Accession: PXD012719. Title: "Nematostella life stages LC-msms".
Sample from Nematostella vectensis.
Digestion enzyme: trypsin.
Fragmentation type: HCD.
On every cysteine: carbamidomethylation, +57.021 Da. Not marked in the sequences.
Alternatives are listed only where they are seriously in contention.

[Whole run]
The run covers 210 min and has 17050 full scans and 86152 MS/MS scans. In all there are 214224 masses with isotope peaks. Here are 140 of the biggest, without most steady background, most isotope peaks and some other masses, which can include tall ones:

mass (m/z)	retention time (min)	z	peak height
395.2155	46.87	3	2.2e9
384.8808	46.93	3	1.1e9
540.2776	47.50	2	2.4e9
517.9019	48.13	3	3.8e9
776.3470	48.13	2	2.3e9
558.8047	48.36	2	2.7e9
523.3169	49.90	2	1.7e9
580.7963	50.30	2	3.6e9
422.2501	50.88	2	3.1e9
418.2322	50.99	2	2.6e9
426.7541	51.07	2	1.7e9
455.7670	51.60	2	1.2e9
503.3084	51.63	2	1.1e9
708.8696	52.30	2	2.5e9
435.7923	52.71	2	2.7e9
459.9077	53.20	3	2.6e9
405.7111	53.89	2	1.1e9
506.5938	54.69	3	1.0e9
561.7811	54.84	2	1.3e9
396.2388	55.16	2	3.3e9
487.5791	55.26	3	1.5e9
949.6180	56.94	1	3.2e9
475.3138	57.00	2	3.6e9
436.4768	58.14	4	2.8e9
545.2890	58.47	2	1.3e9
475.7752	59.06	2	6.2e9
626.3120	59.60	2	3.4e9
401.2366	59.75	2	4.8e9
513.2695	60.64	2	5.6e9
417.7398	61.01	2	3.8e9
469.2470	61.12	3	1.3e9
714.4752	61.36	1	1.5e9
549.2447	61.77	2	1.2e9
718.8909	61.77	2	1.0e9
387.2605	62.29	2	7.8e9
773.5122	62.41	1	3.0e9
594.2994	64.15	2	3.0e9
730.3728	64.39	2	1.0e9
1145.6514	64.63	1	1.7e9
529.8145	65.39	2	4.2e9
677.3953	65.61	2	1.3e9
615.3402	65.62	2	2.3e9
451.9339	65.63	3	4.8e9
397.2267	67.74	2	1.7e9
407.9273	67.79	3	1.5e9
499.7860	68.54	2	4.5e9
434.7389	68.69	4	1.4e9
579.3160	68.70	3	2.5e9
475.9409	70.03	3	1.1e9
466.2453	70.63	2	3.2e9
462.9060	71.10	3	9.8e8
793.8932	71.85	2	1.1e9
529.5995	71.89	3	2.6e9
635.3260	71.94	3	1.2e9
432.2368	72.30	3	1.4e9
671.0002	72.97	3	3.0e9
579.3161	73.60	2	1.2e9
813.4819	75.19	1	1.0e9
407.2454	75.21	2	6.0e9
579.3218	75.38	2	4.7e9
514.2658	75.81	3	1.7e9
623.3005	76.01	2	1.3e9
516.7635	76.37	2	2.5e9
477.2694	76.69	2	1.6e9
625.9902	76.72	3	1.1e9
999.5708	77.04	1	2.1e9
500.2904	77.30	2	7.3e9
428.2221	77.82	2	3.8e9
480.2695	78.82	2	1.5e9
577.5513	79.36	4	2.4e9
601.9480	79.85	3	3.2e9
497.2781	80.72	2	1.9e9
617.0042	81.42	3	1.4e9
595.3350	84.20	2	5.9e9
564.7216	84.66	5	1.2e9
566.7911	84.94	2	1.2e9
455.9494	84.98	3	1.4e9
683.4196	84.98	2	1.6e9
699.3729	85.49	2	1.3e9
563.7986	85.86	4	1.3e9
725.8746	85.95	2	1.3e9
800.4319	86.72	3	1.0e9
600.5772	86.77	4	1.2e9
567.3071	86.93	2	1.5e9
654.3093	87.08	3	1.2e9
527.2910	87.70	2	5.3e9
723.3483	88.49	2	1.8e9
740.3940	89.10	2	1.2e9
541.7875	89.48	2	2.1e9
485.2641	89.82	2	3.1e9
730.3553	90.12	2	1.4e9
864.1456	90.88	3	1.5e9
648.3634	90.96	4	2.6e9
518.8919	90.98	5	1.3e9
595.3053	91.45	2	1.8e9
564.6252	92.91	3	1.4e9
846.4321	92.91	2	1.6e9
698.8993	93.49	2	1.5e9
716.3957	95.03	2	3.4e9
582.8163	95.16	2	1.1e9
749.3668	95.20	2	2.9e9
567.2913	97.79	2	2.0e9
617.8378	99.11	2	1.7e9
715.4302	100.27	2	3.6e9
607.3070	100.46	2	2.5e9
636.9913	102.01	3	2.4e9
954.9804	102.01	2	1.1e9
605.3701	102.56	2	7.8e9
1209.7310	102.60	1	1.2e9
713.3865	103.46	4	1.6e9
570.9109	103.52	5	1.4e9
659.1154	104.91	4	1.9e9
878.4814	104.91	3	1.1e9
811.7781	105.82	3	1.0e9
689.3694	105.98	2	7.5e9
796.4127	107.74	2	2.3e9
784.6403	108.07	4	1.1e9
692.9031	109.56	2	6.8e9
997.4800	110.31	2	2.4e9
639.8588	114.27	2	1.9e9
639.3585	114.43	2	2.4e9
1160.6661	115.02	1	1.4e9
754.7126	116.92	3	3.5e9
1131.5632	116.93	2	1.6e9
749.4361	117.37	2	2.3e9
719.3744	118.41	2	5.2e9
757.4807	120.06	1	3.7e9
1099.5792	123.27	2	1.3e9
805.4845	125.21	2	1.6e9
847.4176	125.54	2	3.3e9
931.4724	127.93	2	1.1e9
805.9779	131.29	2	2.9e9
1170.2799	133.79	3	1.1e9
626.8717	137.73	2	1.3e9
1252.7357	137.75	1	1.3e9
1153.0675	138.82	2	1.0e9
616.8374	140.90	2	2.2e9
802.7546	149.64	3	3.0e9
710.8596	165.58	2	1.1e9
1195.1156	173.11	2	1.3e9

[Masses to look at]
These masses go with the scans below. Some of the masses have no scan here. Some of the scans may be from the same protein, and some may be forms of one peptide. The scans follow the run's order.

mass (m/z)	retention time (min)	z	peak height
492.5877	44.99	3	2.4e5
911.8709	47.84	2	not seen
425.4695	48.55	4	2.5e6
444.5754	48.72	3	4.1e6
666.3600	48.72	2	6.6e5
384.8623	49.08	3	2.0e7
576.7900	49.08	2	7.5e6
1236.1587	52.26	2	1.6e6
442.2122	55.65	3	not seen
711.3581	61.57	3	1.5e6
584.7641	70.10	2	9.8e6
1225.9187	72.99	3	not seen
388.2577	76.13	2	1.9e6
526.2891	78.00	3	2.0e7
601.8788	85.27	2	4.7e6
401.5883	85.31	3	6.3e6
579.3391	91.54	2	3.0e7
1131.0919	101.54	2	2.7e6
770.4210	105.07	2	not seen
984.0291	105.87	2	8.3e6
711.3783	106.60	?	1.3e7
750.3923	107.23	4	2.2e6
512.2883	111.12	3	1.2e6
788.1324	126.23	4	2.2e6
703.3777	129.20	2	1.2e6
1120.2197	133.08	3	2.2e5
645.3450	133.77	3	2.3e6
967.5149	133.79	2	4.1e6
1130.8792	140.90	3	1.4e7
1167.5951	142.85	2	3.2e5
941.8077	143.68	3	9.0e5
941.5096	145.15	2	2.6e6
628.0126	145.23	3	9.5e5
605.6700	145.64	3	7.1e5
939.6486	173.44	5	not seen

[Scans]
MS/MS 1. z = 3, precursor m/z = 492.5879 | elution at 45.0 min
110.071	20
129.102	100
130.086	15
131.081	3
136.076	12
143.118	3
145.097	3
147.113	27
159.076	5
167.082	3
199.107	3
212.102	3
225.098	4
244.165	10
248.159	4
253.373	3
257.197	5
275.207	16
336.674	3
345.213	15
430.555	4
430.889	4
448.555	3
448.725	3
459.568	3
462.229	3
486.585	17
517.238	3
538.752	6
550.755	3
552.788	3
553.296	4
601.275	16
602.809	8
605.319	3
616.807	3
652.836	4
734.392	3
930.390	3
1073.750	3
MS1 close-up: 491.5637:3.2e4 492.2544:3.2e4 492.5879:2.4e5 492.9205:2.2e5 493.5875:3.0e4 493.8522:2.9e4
Best match: TGLKN(deam)GVDHYDKK - 90%
From: Tetraspanin (NEMVEDRAFT_v1g241341, A7RXD6)
Annotated peaks:
110.071: imm. H
129.102: y1-18
130.086: y1-17
131.081: a2
136.076: imm. Y
147.113: y1
159.076: b2
244.165: a3
257.197: y2-18
275.207: y2
336.674: y5-18(2+)
462.229: b9(2+)
486.585: p-18(3+)
538.752: y9(2+)
553.296: y4
601.275: b11(2+)

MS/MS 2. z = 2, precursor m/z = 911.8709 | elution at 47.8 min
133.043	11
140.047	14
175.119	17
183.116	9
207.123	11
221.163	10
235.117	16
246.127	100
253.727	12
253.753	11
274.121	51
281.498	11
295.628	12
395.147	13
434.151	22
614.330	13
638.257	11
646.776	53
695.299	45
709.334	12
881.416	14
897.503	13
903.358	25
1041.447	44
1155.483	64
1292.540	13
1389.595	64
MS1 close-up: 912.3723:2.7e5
Best match: CICPHNCATYENQR - 99%
From: Kazal-like domain-containing protein (NEMVEDRAFT_v1g213018, A7SJ03)
Annotated peaks:
133.043: a1
175.119: y1
207.123: PH-28 internal
235.117: PH internal
246.127: a2
274.121: b2
395.147: CPH internal
434.151: b3
638.257: y10-17(2+)
646.776: y10(2+)
695.299: y11(2+)
709.334: y5
881.416: y7
903.358: p-17(2+)
1041.447: y8
1155.483: y9
1292.540: y10
1389.595: y11

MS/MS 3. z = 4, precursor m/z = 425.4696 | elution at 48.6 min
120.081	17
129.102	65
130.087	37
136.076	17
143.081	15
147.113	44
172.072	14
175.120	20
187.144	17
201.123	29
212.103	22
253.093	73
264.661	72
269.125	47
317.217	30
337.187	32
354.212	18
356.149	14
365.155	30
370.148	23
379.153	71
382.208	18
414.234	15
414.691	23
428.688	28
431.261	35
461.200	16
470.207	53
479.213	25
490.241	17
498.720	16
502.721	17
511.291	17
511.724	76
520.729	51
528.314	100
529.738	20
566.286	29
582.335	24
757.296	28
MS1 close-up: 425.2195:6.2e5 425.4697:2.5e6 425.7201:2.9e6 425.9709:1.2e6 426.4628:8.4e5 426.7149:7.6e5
Best match: DHHETHVTTLPNGIK - 99%
From: Mitochondrial-processing peptidase subunit alpha (NEMVEDRAFT_v1g11103, A7SBN5)
Annotated peaks:
129.102: y1-18
130.087: y1-17
147.113: y1
172.072: NG internal
201.123: VT internal
212.103: PN internal
253.093: b2
264.661: y5(2+)
269.125: PNG internal
317.217: y3
370.148: b6-18(2+)
379.153: b6(2+)
382.208: LPNG internal
414.234: y4-17
428.688: b7(2+)
431.261: y4
470.207: b8-18(2+)
479.213: b8(2+)
511.291: y5-17
520.729: b9-18(2+)
528.314: y5
529.738: b9(2+)
757.296: b6

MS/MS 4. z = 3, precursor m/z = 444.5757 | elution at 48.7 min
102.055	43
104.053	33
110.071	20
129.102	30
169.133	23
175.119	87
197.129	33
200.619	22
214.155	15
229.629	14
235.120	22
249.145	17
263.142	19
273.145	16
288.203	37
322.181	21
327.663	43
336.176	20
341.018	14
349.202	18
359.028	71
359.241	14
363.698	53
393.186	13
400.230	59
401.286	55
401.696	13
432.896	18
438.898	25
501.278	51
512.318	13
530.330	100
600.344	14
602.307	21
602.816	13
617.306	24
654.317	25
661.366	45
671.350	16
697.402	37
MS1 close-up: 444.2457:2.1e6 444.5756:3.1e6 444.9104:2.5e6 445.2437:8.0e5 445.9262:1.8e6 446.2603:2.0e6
Best match: KRQEEMEILR - 99%
From: Septin-type G domain-containing protein (NEMVEDRAFT_v1g240575, A7RTI7)
Annotated peaks:
102.055: imm. E
104.053: imm. M
175.119: y1
263.142: b4-17(2+)
288.203: y2
322.181: y5-18(2+)
327.663: b5-17(2+)
336.176: b5(2+)
393.186: b6-17(2+)
401.286: y3
401.696: b6(2+)
438.898: p-17(3+)
512.318: y4-18
530.330: y4
602.307: y9(2+)
654.317: b5-17
661.366: y5
671.350: b5

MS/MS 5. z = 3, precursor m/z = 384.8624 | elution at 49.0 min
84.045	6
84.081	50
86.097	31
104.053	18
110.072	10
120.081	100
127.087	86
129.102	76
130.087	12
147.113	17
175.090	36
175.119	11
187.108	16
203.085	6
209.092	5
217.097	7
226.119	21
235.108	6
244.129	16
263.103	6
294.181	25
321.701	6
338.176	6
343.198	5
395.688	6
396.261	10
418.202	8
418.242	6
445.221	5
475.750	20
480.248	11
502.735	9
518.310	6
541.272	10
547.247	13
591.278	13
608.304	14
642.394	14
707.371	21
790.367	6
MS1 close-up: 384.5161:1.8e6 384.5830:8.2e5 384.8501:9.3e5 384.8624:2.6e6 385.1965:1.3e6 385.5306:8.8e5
Best match: AMDKVQGEFK - 99%
From: Tetraspanin (NEMVEDRAFT_v1g241341, A7RXD6)
Annotated peaks:
84.045: imm. E-18
84.081: imm. K-17
104.053: imm. M
120.081: imm. F
129.102: y1-18
130.087: y1-17
147.113: y1
175.090: a2
203.085: b2
244.129: DK internal
294.181: y2
343.198: DKV internal
418.242: y7(2+)
475.750: y8(2+)
480.248: y4
541.272: y9(2+)
591.278: y5-17
608.304: y5
707.371: y6

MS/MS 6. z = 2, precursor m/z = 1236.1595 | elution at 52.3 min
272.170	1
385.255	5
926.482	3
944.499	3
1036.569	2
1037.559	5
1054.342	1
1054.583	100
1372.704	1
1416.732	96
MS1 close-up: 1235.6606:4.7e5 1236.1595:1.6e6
Best match: FIDNSRKPDPFVKLYIMMGAK as its M+1 isotope - 50%
From: C2 domain-containing protein (NEMVEDRAFT_v1g177691, A7RGR5), if the peptide is right
Annotated peaks:
926.482: y8
1037.559: y9-17
1054.583: y9
1416.732: b12

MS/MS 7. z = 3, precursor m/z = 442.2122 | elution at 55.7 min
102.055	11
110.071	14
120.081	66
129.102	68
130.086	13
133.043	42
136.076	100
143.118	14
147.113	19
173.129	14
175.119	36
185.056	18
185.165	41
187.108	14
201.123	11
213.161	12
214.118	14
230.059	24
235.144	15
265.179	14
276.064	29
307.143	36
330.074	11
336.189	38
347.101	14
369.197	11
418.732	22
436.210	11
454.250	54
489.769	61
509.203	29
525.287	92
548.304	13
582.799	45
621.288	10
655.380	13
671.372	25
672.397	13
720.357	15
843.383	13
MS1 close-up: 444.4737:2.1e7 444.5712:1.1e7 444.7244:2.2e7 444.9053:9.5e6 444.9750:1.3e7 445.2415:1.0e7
Best match: CDAAAVVCFRR - 99%
From: Phospholipase A2-like central domain-containing protein (NEMVEDRAFT_v1g105508, A7S5K1)
Annotated peaks:
120.081: imm. F
133.043: a1
175.119: y1
214.118: AAA internal
276.064: b2
347.101: b3
369.197: y5(2+)
418.732: y6(2+)
436.210: p-18(3+)
454.250: y7(2+)
489.769: y8(2+)
525.287: y9(2+)
582.799: y10(2+)
621.288: y4-17
720.357: y5-17

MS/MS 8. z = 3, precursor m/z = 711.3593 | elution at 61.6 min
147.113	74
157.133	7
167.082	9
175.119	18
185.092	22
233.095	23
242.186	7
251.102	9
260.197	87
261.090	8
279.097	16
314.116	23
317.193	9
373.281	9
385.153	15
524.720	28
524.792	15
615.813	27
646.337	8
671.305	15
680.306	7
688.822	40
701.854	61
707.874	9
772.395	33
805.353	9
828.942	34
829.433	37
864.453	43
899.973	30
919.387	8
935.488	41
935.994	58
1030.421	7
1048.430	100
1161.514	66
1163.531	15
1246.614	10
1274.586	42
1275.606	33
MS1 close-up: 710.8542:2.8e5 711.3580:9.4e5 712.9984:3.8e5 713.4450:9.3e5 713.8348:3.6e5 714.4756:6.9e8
Best match: EMAAALEQVRVENEKDAAR as its M+2 isotope - 90%
From: Septin-type G domain-containing protein (NEMVEDRAFT_v1g240575, A7RTI7)
Annotated peaks:
175.119: y1
233.095: a2
261.090: b2
314.116: b3-18
317.193: y3
385.153: b4-18
707.874: y12(2+)
772.395: y13(2+)
828.942: y14(2+)
864.453: y15(2+)
899.973: y16(2+)
935.488: y17(2+)
935.994: y17(2+)+i

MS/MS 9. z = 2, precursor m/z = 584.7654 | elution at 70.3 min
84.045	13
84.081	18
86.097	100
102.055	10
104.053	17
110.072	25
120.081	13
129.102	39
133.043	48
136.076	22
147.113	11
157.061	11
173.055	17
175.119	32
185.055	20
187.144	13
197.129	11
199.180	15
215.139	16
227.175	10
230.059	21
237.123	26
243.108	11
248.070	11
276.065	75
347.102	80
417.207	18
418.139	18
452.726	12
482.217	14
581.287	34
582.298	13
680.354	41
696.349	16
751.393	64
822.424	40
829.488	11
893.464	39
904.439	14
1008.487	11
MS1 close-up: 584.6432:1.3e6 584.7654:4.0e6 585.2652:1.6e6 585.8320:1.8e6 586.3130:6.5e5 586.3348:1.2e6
Against scan 7, the neutral mass is about 156.10 Da lighter. The peaks in common include that scan's b2, b3 and y1.
Best match: CDAAAVVCFR - 99%
From: Phospholipase A2-like central domain-containing protein (NEMVEDRAFT_v1g105508, A7S5K1)
Annotated peaks:
120.081: imm. F
133.043: a1
175.119: y1
248.070: a2
276.065: b2
347.102: b3
418.139: b4
482.217: y3
581.287: y4
680.354: y5
751.393: y6
822.424: y7
893.464: y8
1008.487: y9

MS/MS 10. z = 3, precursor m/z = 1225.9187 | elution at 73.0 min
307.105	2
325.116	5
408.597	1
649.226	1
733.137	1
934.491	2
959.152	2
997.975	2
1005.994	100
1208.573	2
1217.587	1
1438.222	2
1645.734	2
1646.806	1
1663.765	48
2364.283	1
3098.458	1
Best match: unassigned

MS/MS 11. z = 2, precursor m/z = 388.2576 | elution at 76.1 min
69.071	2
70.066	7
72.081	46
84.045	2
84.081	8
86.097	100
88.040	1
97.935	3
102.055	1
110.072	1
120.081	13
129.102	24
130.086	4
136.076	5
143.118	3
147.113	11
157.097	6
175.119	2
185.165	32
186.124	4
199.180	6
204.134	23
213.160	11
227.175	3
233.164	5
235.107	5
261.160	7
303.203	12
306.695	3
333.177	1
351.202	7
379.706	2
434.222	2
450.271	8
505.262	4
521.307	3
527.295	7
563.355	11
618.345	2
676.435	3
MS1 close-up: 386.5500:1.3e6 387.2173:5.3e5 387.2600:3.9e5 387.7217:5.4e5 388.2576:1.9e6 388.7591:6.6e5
Best match: VLIFVGK - 99%
From: RNA helicase (NEMVEDRAFT_v1g21616, A7S9G4)
Annotated peaks:
72.081: imm. V
84.081: imm. K-17
86.097: imm. L/I
120.081: imm. F
129.102: y1-18
130.086: y1-17
147.113: y1
157.097: VG internal
185.165: a2
186.124: y2-18
199.180: LI-28 internal
204.134: y2
213.160: b2
227.175: LI internal
233.164: IF-28 internal
261.160: IF internal
303.203: y3
450.271: y4
563.355: y5
676.435: y6

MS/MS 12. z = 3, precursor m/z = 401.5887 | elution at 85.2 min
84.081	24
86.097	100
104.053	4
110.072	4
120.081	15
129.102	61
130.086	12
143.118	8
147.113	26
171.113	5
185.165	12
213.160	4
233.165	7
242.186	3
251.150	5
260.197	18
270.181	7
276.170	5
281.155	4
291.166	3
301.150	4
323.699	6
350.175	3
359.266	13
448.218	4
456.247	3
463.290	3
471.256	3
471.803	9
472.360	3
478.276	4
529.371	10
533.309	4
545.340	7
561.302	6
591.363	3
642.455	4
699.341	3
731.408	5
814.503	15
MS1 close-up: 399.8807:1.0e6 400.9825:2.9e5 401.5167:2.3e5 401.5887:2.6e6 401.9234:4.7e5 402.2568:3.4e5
Best match: LFKGDLGLVLK - 99%
From: Calnexin (NEMVEDRAFT_v1g80092, A7RFV3)
Annotated peaks:
84.081: imm. K-17
86.097: imm. L/I
120.081: imm. F
129.102: y1-18
130.086: y1-17
143.118: LG-28 internal
147.113: y1
171.113: LG internal
185.165: LV-28 internal
213.160: LV internal
233.165: a2
242.186: y2-18
260.197: y2
270.181: GLV internal
276.170: FK internal
281.155: b5(2+)
301.150: KGD internal
359.266: y3
448.218: FKGD internal
463.290: y9-17(2+)
471.803: y9(2+)
529.371: y5
533.309: a5
545.340: y10(2+)
561.302: b5
642.455: y6
731.408: b7
814.503: y8

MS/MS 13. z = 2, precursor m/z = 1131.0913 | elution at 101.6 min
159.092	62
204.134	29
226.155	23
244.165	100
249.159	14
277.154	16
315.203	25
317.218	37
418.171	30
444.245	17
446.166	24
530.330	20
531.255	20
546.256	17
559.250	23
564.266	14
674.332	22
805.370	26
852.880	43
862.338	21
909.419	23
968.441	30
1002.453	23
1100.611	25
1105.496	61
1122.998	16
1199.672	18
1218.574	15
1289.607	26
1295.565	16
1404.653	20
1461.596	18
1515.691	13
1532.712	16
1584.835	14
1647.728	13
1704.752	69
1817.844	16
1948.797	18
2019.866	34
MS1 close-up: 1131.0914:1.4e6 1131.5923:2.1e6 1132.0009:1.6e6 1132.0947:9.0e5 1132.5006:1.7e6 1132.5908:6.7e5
Best match: IYADTIEQQVNSQQLNVLGK - 90%
From: Succinate dehydrogenase assembly factor 3, mitochondrial (acn9, A7S1H9)
Annotated peaks:
204.134: y2
249.159: a2
277.154: b2
317.218: y3
530.330: y5
546.256: b5-18
564.266: b5
1100.611: y10
1199.672: y11
1584.835: y14

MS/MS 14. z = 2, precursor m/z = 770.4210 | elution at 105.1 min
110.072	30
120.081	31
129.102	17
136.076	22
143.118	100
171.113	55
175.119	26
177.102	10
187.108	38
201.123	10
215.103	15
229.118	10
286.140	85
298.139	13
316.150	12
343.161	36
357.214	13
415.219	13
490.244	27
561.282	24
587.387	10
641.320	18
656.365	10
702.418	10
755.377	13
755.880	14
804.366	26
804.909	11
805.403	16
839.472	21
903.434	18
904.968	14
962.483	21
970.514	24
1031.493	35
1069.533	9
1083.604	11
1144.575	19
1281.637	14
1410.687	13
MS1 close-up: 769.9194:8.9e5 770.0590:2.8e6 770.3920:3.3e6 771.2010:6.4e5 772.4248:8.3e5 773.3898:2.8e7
Best match: LNDLLMHDILSVR as its M+1 isotope - 99%
From: RNA helicase (NEMVEDRAFT_v1g21616, A7S9G4)
Annotated peaks:
110.072: imm. H
175.119: y1
343.161: b3
587.387: y5
656.365: y11(2+)
702.418: y6
839.472: y7
970.514: y8
1083.604: y9

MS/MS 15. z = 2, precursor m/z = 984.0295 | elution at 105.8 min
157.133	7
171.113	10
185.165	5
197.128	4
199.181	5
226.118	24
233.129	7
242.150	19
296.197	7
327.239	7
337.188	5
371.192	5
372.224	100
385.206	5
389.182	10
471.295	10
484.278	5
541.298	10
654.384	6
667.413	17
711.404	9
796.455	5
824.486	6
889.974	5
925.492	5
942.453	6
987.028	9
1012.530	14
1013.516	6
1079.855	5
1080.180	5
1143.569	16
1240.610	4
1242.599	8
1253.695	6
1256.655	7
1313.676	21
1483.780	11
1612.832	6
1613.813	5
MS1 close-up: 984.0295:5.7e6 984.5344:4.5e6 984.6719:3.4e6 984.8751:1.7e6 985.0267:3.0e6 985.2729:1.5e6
Best match: KDN(deam)ELIAAAQGVLNGTVPR - 55%
From: glutamate synthase (NADH) (NEMVEDRAFT_v1g168875, A7SC78), if the peptide is right
Annotated peaks:
226.118: b2-18
796.455: y16-17(2+)
1253.695: y13

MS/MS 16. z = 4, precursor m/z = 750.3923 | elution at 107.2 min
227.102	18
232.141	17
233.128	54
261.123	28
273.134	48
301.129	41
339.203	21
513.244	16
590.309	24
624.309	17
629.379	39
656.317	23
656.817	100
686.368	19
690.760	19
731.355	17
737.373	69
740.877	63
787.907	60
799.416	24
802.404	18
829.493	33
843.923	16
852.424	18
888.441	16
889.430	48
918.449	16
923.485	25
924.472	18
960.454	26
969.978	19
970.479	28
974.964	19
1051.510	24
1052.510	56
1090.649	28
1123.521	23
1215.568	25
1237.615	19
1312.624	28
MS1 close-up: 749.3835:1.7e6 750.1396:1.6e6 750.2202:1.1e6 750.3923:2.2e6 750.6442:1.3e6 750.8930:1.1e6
Best match: QKPKPVNIPSALLSNEENDSVFNMLGR as its M+1 isotope - 55%
From: Wiskott-Aldrich syndrome protein (NEMVEDRAFT_v1g241376, A7RXK9), if the peptide is right
Annotated peaks:
232.141: y2
590.309: y5
737.373: y6
923.485: y8

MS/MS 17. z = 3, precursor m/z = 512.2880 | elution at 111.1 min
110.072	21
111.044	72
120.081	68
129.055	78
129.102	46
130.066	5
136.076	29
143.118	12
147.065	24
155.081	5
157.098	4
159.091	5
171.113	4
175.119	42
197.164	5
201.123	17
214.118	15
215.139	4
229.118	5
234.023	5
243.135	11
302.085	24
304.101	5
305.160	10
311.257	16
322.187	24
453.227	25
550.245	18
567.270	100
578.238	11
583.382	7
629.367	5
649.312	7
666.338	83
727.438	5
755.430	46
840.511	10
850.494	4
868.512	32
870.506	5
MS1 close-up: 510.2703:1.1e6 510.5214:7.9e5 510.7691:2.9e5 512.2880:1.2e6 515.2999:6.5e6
Best match: KLLEVDGIVNMFR as its M+1 isotope - 99%
From: T-complex protein 11-like protein 1 (NEMVEDRAFT_v1g241427, A7RXT1)
Annotated peaks:
120.081: imm. F
143.118: GI-28 internal
171.113: GI internal
175.119: y1
201.123: EV-28 internal
214.118: VN internal
215.139: LE-28 internal
229.118: EV internal
243.135: LE internal
305.160: y2-17
322.187: y2
453.227: y3
550.245: y4-17
567.270: y4
583.382: b5
649.312: y5-17
666.338: y5
727.438: a7
755.430: b7
850.494: b8-18
868.512: b8

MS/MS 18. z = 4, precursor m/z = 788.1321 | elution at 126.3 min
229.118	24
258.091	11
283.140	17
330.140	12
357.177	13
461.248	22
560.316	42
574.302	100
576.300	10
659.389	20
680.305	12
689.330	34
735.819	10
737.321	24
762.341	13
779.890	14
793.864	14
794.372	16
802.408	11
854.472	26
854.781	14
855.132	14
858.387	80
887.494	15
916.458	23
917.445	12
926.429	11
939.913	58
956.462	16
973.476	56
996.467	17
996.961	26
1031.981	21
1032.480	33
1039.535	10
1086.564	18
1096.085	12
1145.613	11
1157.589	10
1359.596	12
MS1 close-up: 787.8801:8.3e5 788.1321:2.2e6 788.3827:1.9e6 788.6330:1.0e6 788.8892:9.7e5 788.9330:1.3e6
Best match: DLQPFDGHHDPVDIEYLAIGNLDPCIGK as its M+1 isotope - 90%
From: a variant or close relative of Kazal-like domain-containing protein (NEMVEDRAFT_v1g213018, A7SJ03)
Annotated peaks:
229.118: b2
258.091: PC internal
357.177: b3
574.302: y5
689.330: y6
737.321: b13(2+)
793.864: b14(2+)
794.372: b14(2+)+i
802.408: y7
858.387: b15(2+)
916.458: y8
939.913: b16(2+)
956.462: y9-17
973.476: y9
996.467: b17(2+)
996.961: b17(2+)+i
1031.981: b18(2+)
1032.480: b18(2+)+i
1086.564: y10
1157.589: y11

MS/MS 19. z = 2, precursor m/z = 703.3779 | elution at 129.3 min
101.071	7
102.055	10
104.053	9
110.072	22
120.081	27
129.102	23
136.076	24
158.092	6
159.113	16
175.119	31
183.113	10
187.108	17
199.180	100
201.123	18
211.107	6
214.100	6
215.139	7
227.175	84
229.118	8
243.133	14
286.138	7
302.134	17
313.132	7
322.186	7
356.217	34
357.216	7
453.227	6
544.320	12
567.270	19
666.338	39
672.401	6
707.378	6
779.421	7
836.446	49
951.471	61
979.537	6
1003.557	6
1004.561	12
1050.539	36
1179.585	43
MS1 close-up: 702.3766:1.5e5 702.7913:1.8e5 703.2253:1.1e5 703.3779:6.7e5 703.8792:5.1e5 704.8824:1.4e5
Best match: LLEVDGIVNMFR - 99%
From: T-complex protein 11-like protein 1 (NEMVEDRAFT_v1g241427, A7RXT1)
Annotated peaks:
102.055: imm. E
104.053: imm. M
120.081: imm. F
158.092: y1-17
175.119: y1
199.180: a2
201.123: EV-28 internal
211.107: EV-18 internal
215.139: LE-28 internal
227.175: b2
229.118: EV internal
243.133: LE internal
286.138: DGI internal
322.186: y2
356.217: b3
453.227: y3
567.270: y4
666.338: y5
779.421: y6
836.446: y7
951.471: y8
1050.539: y9
1179.585: y10

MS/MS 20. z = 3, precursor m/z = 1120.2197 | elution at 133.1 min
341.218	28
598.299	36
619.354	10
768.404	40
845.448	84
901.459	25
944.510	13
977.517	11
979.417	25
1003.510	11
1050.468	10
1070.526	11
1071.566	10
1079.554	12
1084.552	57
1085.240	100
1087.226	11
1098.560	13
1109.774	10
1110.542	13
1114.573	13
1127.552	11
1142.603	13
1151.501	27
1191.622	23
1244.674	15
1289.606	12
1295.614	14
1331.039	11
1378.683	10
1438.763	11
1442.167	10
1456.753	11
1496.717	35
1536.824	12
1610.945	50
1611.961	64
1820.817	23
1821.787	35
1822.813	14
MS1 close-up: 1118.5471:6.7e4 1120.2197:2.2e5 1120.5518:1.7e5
Best match: GIPSGWAVPIGTSVTLPN(deam)TEDLTASTSYSFCK as its M+1 isotope - 35% / GIPSGWAVPIGTSVTLPNTEDLTASTSYSFCK as its M+2 isotope - 25%
A deamidated peptide is hard to tell from a heavier isotope of the unmodified one.
From: Kazal-like domain-containing protein (NEMVEDRAFT_v1g213018, A7SJ03), if the peptide is right
Annotated peaks, taking the likeliest candidate:
598.299: b6
768.404: b8
979.417: y8
1151.501: y10
1295.614: y24(2+)
1821.787: y16

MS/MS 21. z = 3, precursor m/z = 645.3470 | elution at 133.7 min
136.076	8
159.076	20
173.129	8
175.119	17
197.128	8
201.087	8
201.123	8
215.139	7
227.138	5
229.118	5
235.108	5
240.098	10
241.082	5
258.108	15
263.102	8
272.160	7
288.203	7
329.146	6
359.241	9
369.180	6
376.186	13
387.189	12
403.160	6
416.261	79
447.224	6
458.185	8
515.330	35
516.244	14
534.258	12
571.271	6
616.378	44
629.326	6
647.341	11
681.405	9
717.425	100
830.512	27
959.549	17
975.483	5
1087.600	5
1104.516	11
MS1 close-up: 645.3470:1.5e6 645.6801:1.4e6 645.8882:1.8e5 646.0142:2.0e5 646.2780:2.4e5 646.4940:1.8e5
Best match: SALDFLAEQEITTVGALR - 99%
From: Septin-type G domain-containing protein (NEMVEDRAFT_v1g240575, A7RTI7)
Annotated peaks:
159.076: b2
173.129: TV-28 internal
175.119: y1
197.128: IT-18 internal
201.087: AE internal
201.123: TV internal
215.139: IT internal
229.118: LD internal
235.108: DF-28 internal
240.098: EQ-18 internal
258.108: EQ internal
263.102: DF internal
272.160: b3
288.203: y2
329.146: AEQ internal
359.241: y3
369.180: b4-18
376.186: LDF internal
387.189: b4
416.261: y4
447.224: ALDF internal
458.185: AEQE internal
515.330: y5
516.244: b5-18
534.258: b5
616.378: y6
629.326: b6-18
647.341: b6
717.425: y7
830.512: y8
959.549: y9
975.483: b9
1087.600: y10
1104.516: b10

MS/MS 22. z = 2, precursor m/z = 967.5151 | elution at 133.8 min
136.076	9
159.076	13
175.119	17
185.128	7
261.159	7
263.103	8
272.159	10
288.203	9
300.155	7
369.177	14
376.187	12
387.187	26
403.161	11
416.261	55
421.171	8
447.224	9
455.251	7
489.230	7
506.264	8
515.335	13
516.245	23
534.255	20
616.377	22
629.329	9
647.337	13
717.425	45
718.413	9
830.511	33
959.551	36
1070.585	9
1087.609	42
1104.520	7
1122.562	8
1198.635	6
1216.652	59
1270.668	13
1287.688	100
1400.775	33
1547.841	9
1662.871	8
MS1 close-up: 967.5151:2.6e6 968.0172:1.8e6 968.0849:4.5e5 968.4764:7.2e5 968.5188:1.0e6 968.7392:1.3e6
Same neutral mass as scan 21, in a different charge state and at about the same time. Recurring here: scan 21's y2, y4, y5, y6, y7, y8, y9 and y10.
Best match: SALDFLAEQEITTVGALR - 99%
From: Septin-type G domain-containing protein (NEMVEDRAFT_v1g240575, A7RTI7)
Annotated peaks:
159.076: b2
175.119: y1
185.128: AL internal
261.159: FL internal
263.103: DF internal
272.159: b3
288.203: y2
300.155: ALD internal
369.177: b4-18
376.187: LDF internal
387.187: b4
416.261: y4
447.224: ALDF internal
506.264: a5
515.335: y5
516.245: b5-18
534.255: b5
616.377: y6
629.329: b6-18
647.337: b6
717.425: y7
830.511: y8
959.551: y9
1070.585: y10-17
1087.609: y10
1104.520: b10
1198.635: y11-18
1216.652: y11
1270.668: y12-17
1287.688: y12
1400.775: y13
1547.841: y14
1662.871: y15

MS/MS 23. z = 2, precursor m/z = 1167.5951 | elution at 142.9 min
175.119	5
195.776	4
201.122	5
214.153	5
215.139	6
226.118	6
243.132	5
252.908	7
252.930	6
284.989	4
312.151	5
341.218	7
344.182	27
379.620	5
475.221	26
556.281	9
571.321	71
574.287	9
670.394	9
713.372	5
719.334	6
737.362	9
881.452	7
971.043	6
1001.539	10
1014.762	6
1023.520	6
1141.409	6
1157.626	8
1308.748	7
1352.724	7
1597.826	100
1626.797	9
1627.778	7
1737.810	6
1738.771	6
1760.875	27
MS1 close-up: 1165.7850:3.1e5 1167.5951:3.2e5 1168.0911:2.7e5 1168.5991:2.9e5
Best match: TLEMVYPVDEGVMSLVPALDR - 99%
From: glutamate synthase (NADH) (NEMVEDRAFT_v1g168875, A7SC78)
Annotated peaks:
175.119: y1
201.122: SL internal
215.139: b2
243.132: LE internal
344.182: b3
475.221: b4
556.281: b5-18
571.321: y5
574.287: b5
670.394: y6
719.334: b6-18
737.362: b6
1001.539: y9
1157.626: y11
1597.826: y15
1760.875: y16

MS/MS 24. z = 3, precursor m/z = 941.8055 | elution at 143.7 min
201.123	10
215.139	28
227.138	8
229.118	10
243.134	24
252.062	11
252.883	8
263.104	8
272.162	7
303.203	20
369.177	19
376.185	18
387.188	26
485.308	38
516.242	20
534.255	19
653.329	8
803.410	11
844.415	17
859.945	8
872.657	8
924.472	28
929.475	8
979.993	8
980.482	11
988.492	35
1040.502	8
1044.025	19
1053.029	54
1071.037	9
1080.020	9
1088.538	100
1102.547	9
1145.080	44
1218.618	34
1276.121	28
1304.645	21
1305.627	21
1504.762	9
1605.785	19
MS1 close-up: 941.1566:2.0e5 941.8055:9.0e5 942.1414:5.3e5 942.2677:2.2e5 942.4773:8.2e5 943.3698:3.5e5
Best match: SALDFLAEQEITTVGALRECWEGVK as its M+1 isotope - 99%
From: Septin-type G domain-containing protein (NEMVEDRAFT_v1g240575, A7RTI7)
Annotated peaks:
201.123: TV internal
215.139: IT internal
229.118: LD internal
243.134: EI internal
263.104: DF internal
272.162: b3
303.203: y3
369.177: b4-18
376.185: LDF internal
387.188: b4
516.242: b5-18
534.255: b5
803.410: y14(2+)
859.945: y15(2+)
924.472: y16(2+)
979.993: y17-17(2+)
988.492: y17(2+)
1044.025: y18-18(2+)
1053.029: y18(2+)
1080.020: y19-17(2+)
1088.538: y19(2+)
1145.080: y20(2+)
1218.618: y21(2+)
1276.121: y22(2+)
1304.645: y11
1504.762: y13

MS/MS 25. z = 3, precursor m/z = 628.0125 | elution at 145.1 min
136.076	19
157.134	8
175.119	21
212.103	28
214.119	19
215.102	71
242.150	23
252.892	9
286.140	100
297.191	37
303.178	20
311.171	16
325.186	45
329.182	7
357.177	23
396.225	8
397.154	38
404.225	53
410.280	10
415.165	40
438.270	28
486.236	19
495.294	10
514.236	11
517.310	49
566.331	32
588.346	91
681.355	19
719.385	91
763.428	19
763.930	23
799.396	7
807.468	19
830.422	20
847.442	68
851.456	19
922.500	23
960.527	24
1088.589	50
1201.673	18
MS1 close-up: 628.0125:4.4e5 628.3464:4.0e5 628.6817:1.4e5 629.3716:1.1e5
Best match: VDAAPGGILGALQMALTQR - 99%
From: Wiskott-Aldrich syndrome protein (NEMVEDRAFT_v1g241376, A7RXK9)
Annotated peaks:
175.119: y1
212.103: PGG internal
215.102: b2
242.150: LQ internal
286.140: b3
303.178: y2
325.186: PGGI internal
329.182: a4
357.177: b4
404.225: y3
438.270: PGGIL internal
495.294: PGGILG internal
517.310: y4
588.346: y5
681.355: b8
719.385: y6
763.428: y15(2+)
763.930: y15(2+)+i
830.422: y7-17
847.442: y7
851.456: b10
922.500: b11
960.527: y8
1088.589: y10
1201.673: y11

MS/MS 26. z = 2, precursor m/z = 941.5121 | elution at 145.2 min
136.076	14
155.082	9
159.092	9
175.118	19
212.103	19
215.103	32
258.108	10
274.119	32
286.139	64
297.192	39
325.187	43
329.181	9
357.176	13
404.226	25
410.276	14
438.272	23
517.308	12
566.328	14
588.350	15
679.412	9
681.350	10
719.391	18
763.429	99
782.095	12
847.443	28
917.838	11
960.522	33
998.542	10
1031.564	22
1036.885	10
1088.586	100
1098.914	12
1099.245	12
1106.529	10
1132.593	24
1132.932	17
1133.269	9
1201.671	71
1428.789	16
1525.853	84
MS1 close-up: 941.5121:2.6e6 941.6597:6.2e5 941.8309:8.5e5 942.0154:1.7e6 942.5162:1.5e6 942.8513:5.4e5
Same neutral mass as scan 25, in a different charge state and at about the same time. Recurring here: that scan's y4, y5, y6, y7, y8, y10, y11 and y15(2+).
Best match: VDAAPGGILGALQMALTQR - 99%
From: Wiskott-Aldrich syndrome protein (NEMVEDRAFT_v1g241376, A7RXK9)
Annotated peaks:
155.082: PG internal
175.118: y1
212.103: PGG internal
215.103: b2
258.108: DAA internal
286.139: b3
325.187: PGGI internal
329.181: a4
357.176: b4
404.226: y3
438.272: PGGIL internal
517.308: y4
588.350: y5
681.350: b8
719.391: y6
763.429: y15(2+)
847.443: y7
960.522: y8
1031.564: y9
1088.586: y10
1201.671: y11
1428.789: y14
1525.853: y15

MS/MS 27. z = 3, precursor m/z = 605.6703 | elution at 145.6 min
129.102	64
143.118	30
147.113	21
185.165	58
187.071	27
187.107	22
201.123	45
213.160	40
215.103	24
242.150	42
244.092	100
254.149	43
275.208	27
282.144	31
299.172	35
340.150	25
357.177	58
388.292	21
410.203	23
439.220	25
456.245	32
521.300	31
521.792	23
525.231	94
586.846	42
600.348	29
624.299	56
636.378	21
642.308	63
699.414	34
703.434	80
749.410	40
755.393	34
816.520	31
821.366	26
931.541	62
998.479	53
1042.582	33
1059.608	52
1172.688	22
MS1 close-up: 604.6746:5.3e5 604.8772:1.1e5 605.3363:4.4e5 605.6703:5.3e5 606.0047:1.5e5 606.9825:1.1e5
Best match: none found

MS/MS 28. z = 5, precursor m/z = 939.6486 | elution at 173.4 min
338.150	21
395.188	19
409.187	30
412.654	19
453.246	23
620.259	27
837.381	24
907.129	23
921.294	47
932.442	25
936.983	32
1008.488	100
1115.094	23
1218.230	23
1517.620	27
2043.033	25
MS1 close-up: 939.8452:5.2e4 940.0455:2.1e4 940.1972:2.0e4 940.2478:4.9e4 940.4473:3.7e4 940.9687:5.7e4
Best match: none found

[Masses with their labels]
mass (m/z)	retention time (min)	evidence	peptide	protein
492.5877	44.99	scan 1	TGLKN(deam)GVDHYDKK	Tetraspanin (A7RXD6)
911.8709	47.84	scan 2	CICPHNCATYENQR	Kazal-like domain-containing protein (A7SJ03)
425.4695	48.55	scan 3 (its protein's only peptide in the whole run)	DHHETHVTTLPNGIK	Mitochondrial-processing peptidase subunit alpha (A7SBN5) (rests on one peptide)
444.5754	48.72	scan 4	KRQEEMEILR	Septin-type G domain-containing protein (A7RTI7)
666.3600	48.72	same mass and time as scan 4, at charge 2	KRQEEMEILR	Septin-type G domain-containing protein (A7RTI7)
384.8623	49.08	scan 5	AMDKVQGEFK	Tetraspanin (A7RXD6)
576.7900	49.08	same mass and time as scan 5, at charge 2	AMDKVQGEFK	Tetraspanin (A7RXD6)
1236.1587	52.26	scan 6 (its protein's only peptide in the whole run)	FIDNSRKPDPFVKLYIMMGAK as its M+1 isotope (uncertain)	C2 domain-containing protein (A7RGR5), if the peptide is right (rests on one peptide)
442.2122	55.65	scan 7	CDAAAVVCFRR	Phospholipase A2-like central domain-containing protein (A7S5K1)
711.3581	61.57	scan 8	EMAAALEQVRVENEKDAAR as its M+2 isotope	Septin-type G domain-containing protein (A7RTI7)
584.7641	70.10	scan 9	CDAAAVVCFR	Phospholipase A2-like central domain-containing protein (A7S5K1)
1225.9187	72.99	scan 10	unknown	-
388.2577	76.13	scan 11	VLIFVGK	RNA helicase (A7S9G4)
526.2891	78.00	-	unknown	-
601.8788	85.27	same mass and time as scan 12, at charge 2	LFKGDLGLVLK	Calnexin (A7RFV3)
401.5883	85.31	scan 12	LFKGDLGLVLK	Calnexin (A7RFV3)
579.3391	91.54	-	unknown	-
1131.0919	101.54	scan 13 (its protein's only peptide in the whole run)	IYADTIEQQVNSQQLNVLGK	acn9 (rests on one peptide)
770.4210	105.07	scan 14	LNDLLMHDILSVR as its M+1 isotope	RNA helicase (A7S9G4)
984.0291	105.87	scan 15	KDN(deam)ELIAAAQGVLNGTVPR (uncertain)	glutamate synthase (NADH) (A7SC78), if the peptide is right
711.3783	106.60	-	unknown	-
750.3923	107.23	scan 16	QKPKPVNIPSALLSNEENDSVFNMLGR as its M+1 isotope (uncertain)	Wiskott-Aldrich syndrome protein (A7RXK9), if the peptide is right
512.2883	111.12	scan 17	KLLEVDGIVNMFR as its M+1 isotope	T-complex protein 11-like protein 1 (A7RXT1)
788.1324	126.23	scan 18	DLQPFDGHHDPVDIEYLAIGNLDPCIGK as its M+1 isotope	a variant or close relative of Kazal-like domain-containing protein (A7SJ03)
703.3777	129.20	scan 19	LLEVDGIVNMFR	T-complex protein 11-like protein 1 (A7RXT1)
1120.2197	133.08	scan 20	GIPSGWAVPIGTSVTLPN(deam)TEDLTASTSYSFCK as its M+1 isotope (only a guess)	Kazal-like domain-containing protein (A7SJ03), if the peptide is right
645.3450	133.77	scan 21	SALDFLAEQEITTVGALR	Septin-type G domain-containing protein (A7RTI7)
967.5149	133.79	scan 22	SALDFLAEQEITTVGALR	Septin-type G domain-containing protein (A7RTI7)
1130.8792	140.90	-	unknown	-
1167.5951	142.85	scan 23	TLEMVYPVDEGVMSLVPALDR	glutamate synthase (NADH) (A7SC78)
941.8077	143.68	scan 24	SALDFLAEQEITTVGALRECWEGVK as its M+1 isotope	Septin-type G domain-containing protein (A7RTI7)
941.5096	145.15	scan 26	VDAAPGGILGALQMALTQR	Wiskott-Aldrich syndrome protein (A7RXK9)
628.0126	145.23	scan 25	VDAAPGGILGALQMALTQR	Wiskott-Aldrich syndrome protein (A7RXK9)
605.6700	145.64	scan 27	unknown	-
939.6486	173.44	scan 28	unknown	-

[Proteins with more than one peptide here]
- Scans 1 and 5: 2 peptides of Tetraspanin (NEMVEDRAFT_v1g241341, A7RXD6). These scans cover residues 116-128 and 133-142 of its 222 residues.
- Scans 2 and 18: 2 peptides of Kazal-like domain-containing protein (NEMVEDRAFT_v1g213018, A7SJ03) or of its close relatives. Scan 20 may belong here too.
- Scans 4, 8, 21, 22 and 24: 4 peptides of Septin-type G domain-containing protein (NEMVEDRAFT_v1g240575, A7RTI7). These scans cover residues 50-68, 89-98 and 394-418 of its 439 residues.
- Scans 7 and 9: 2 peptides of Phospholipase A2-like central domain-containing protein (NEMVEDRAFT_v1g105508, A7S5K1). These scans cover residues 113-123 of its 138 residues.
- Scans 11 and 14: 2 peptides of RNA helicase (NEMVEDRAFT_v1g21616, A7S9G4). These scans cover residues 158-170 and 283-289 of its 426 residues.
- Scans 17 and 19: 2 peptides of T-complex protein 11-like protein 1 (NEMVEDRAFT_v1g241427, A7RXT1). These scans cover residues 151-163 of its 467 residues.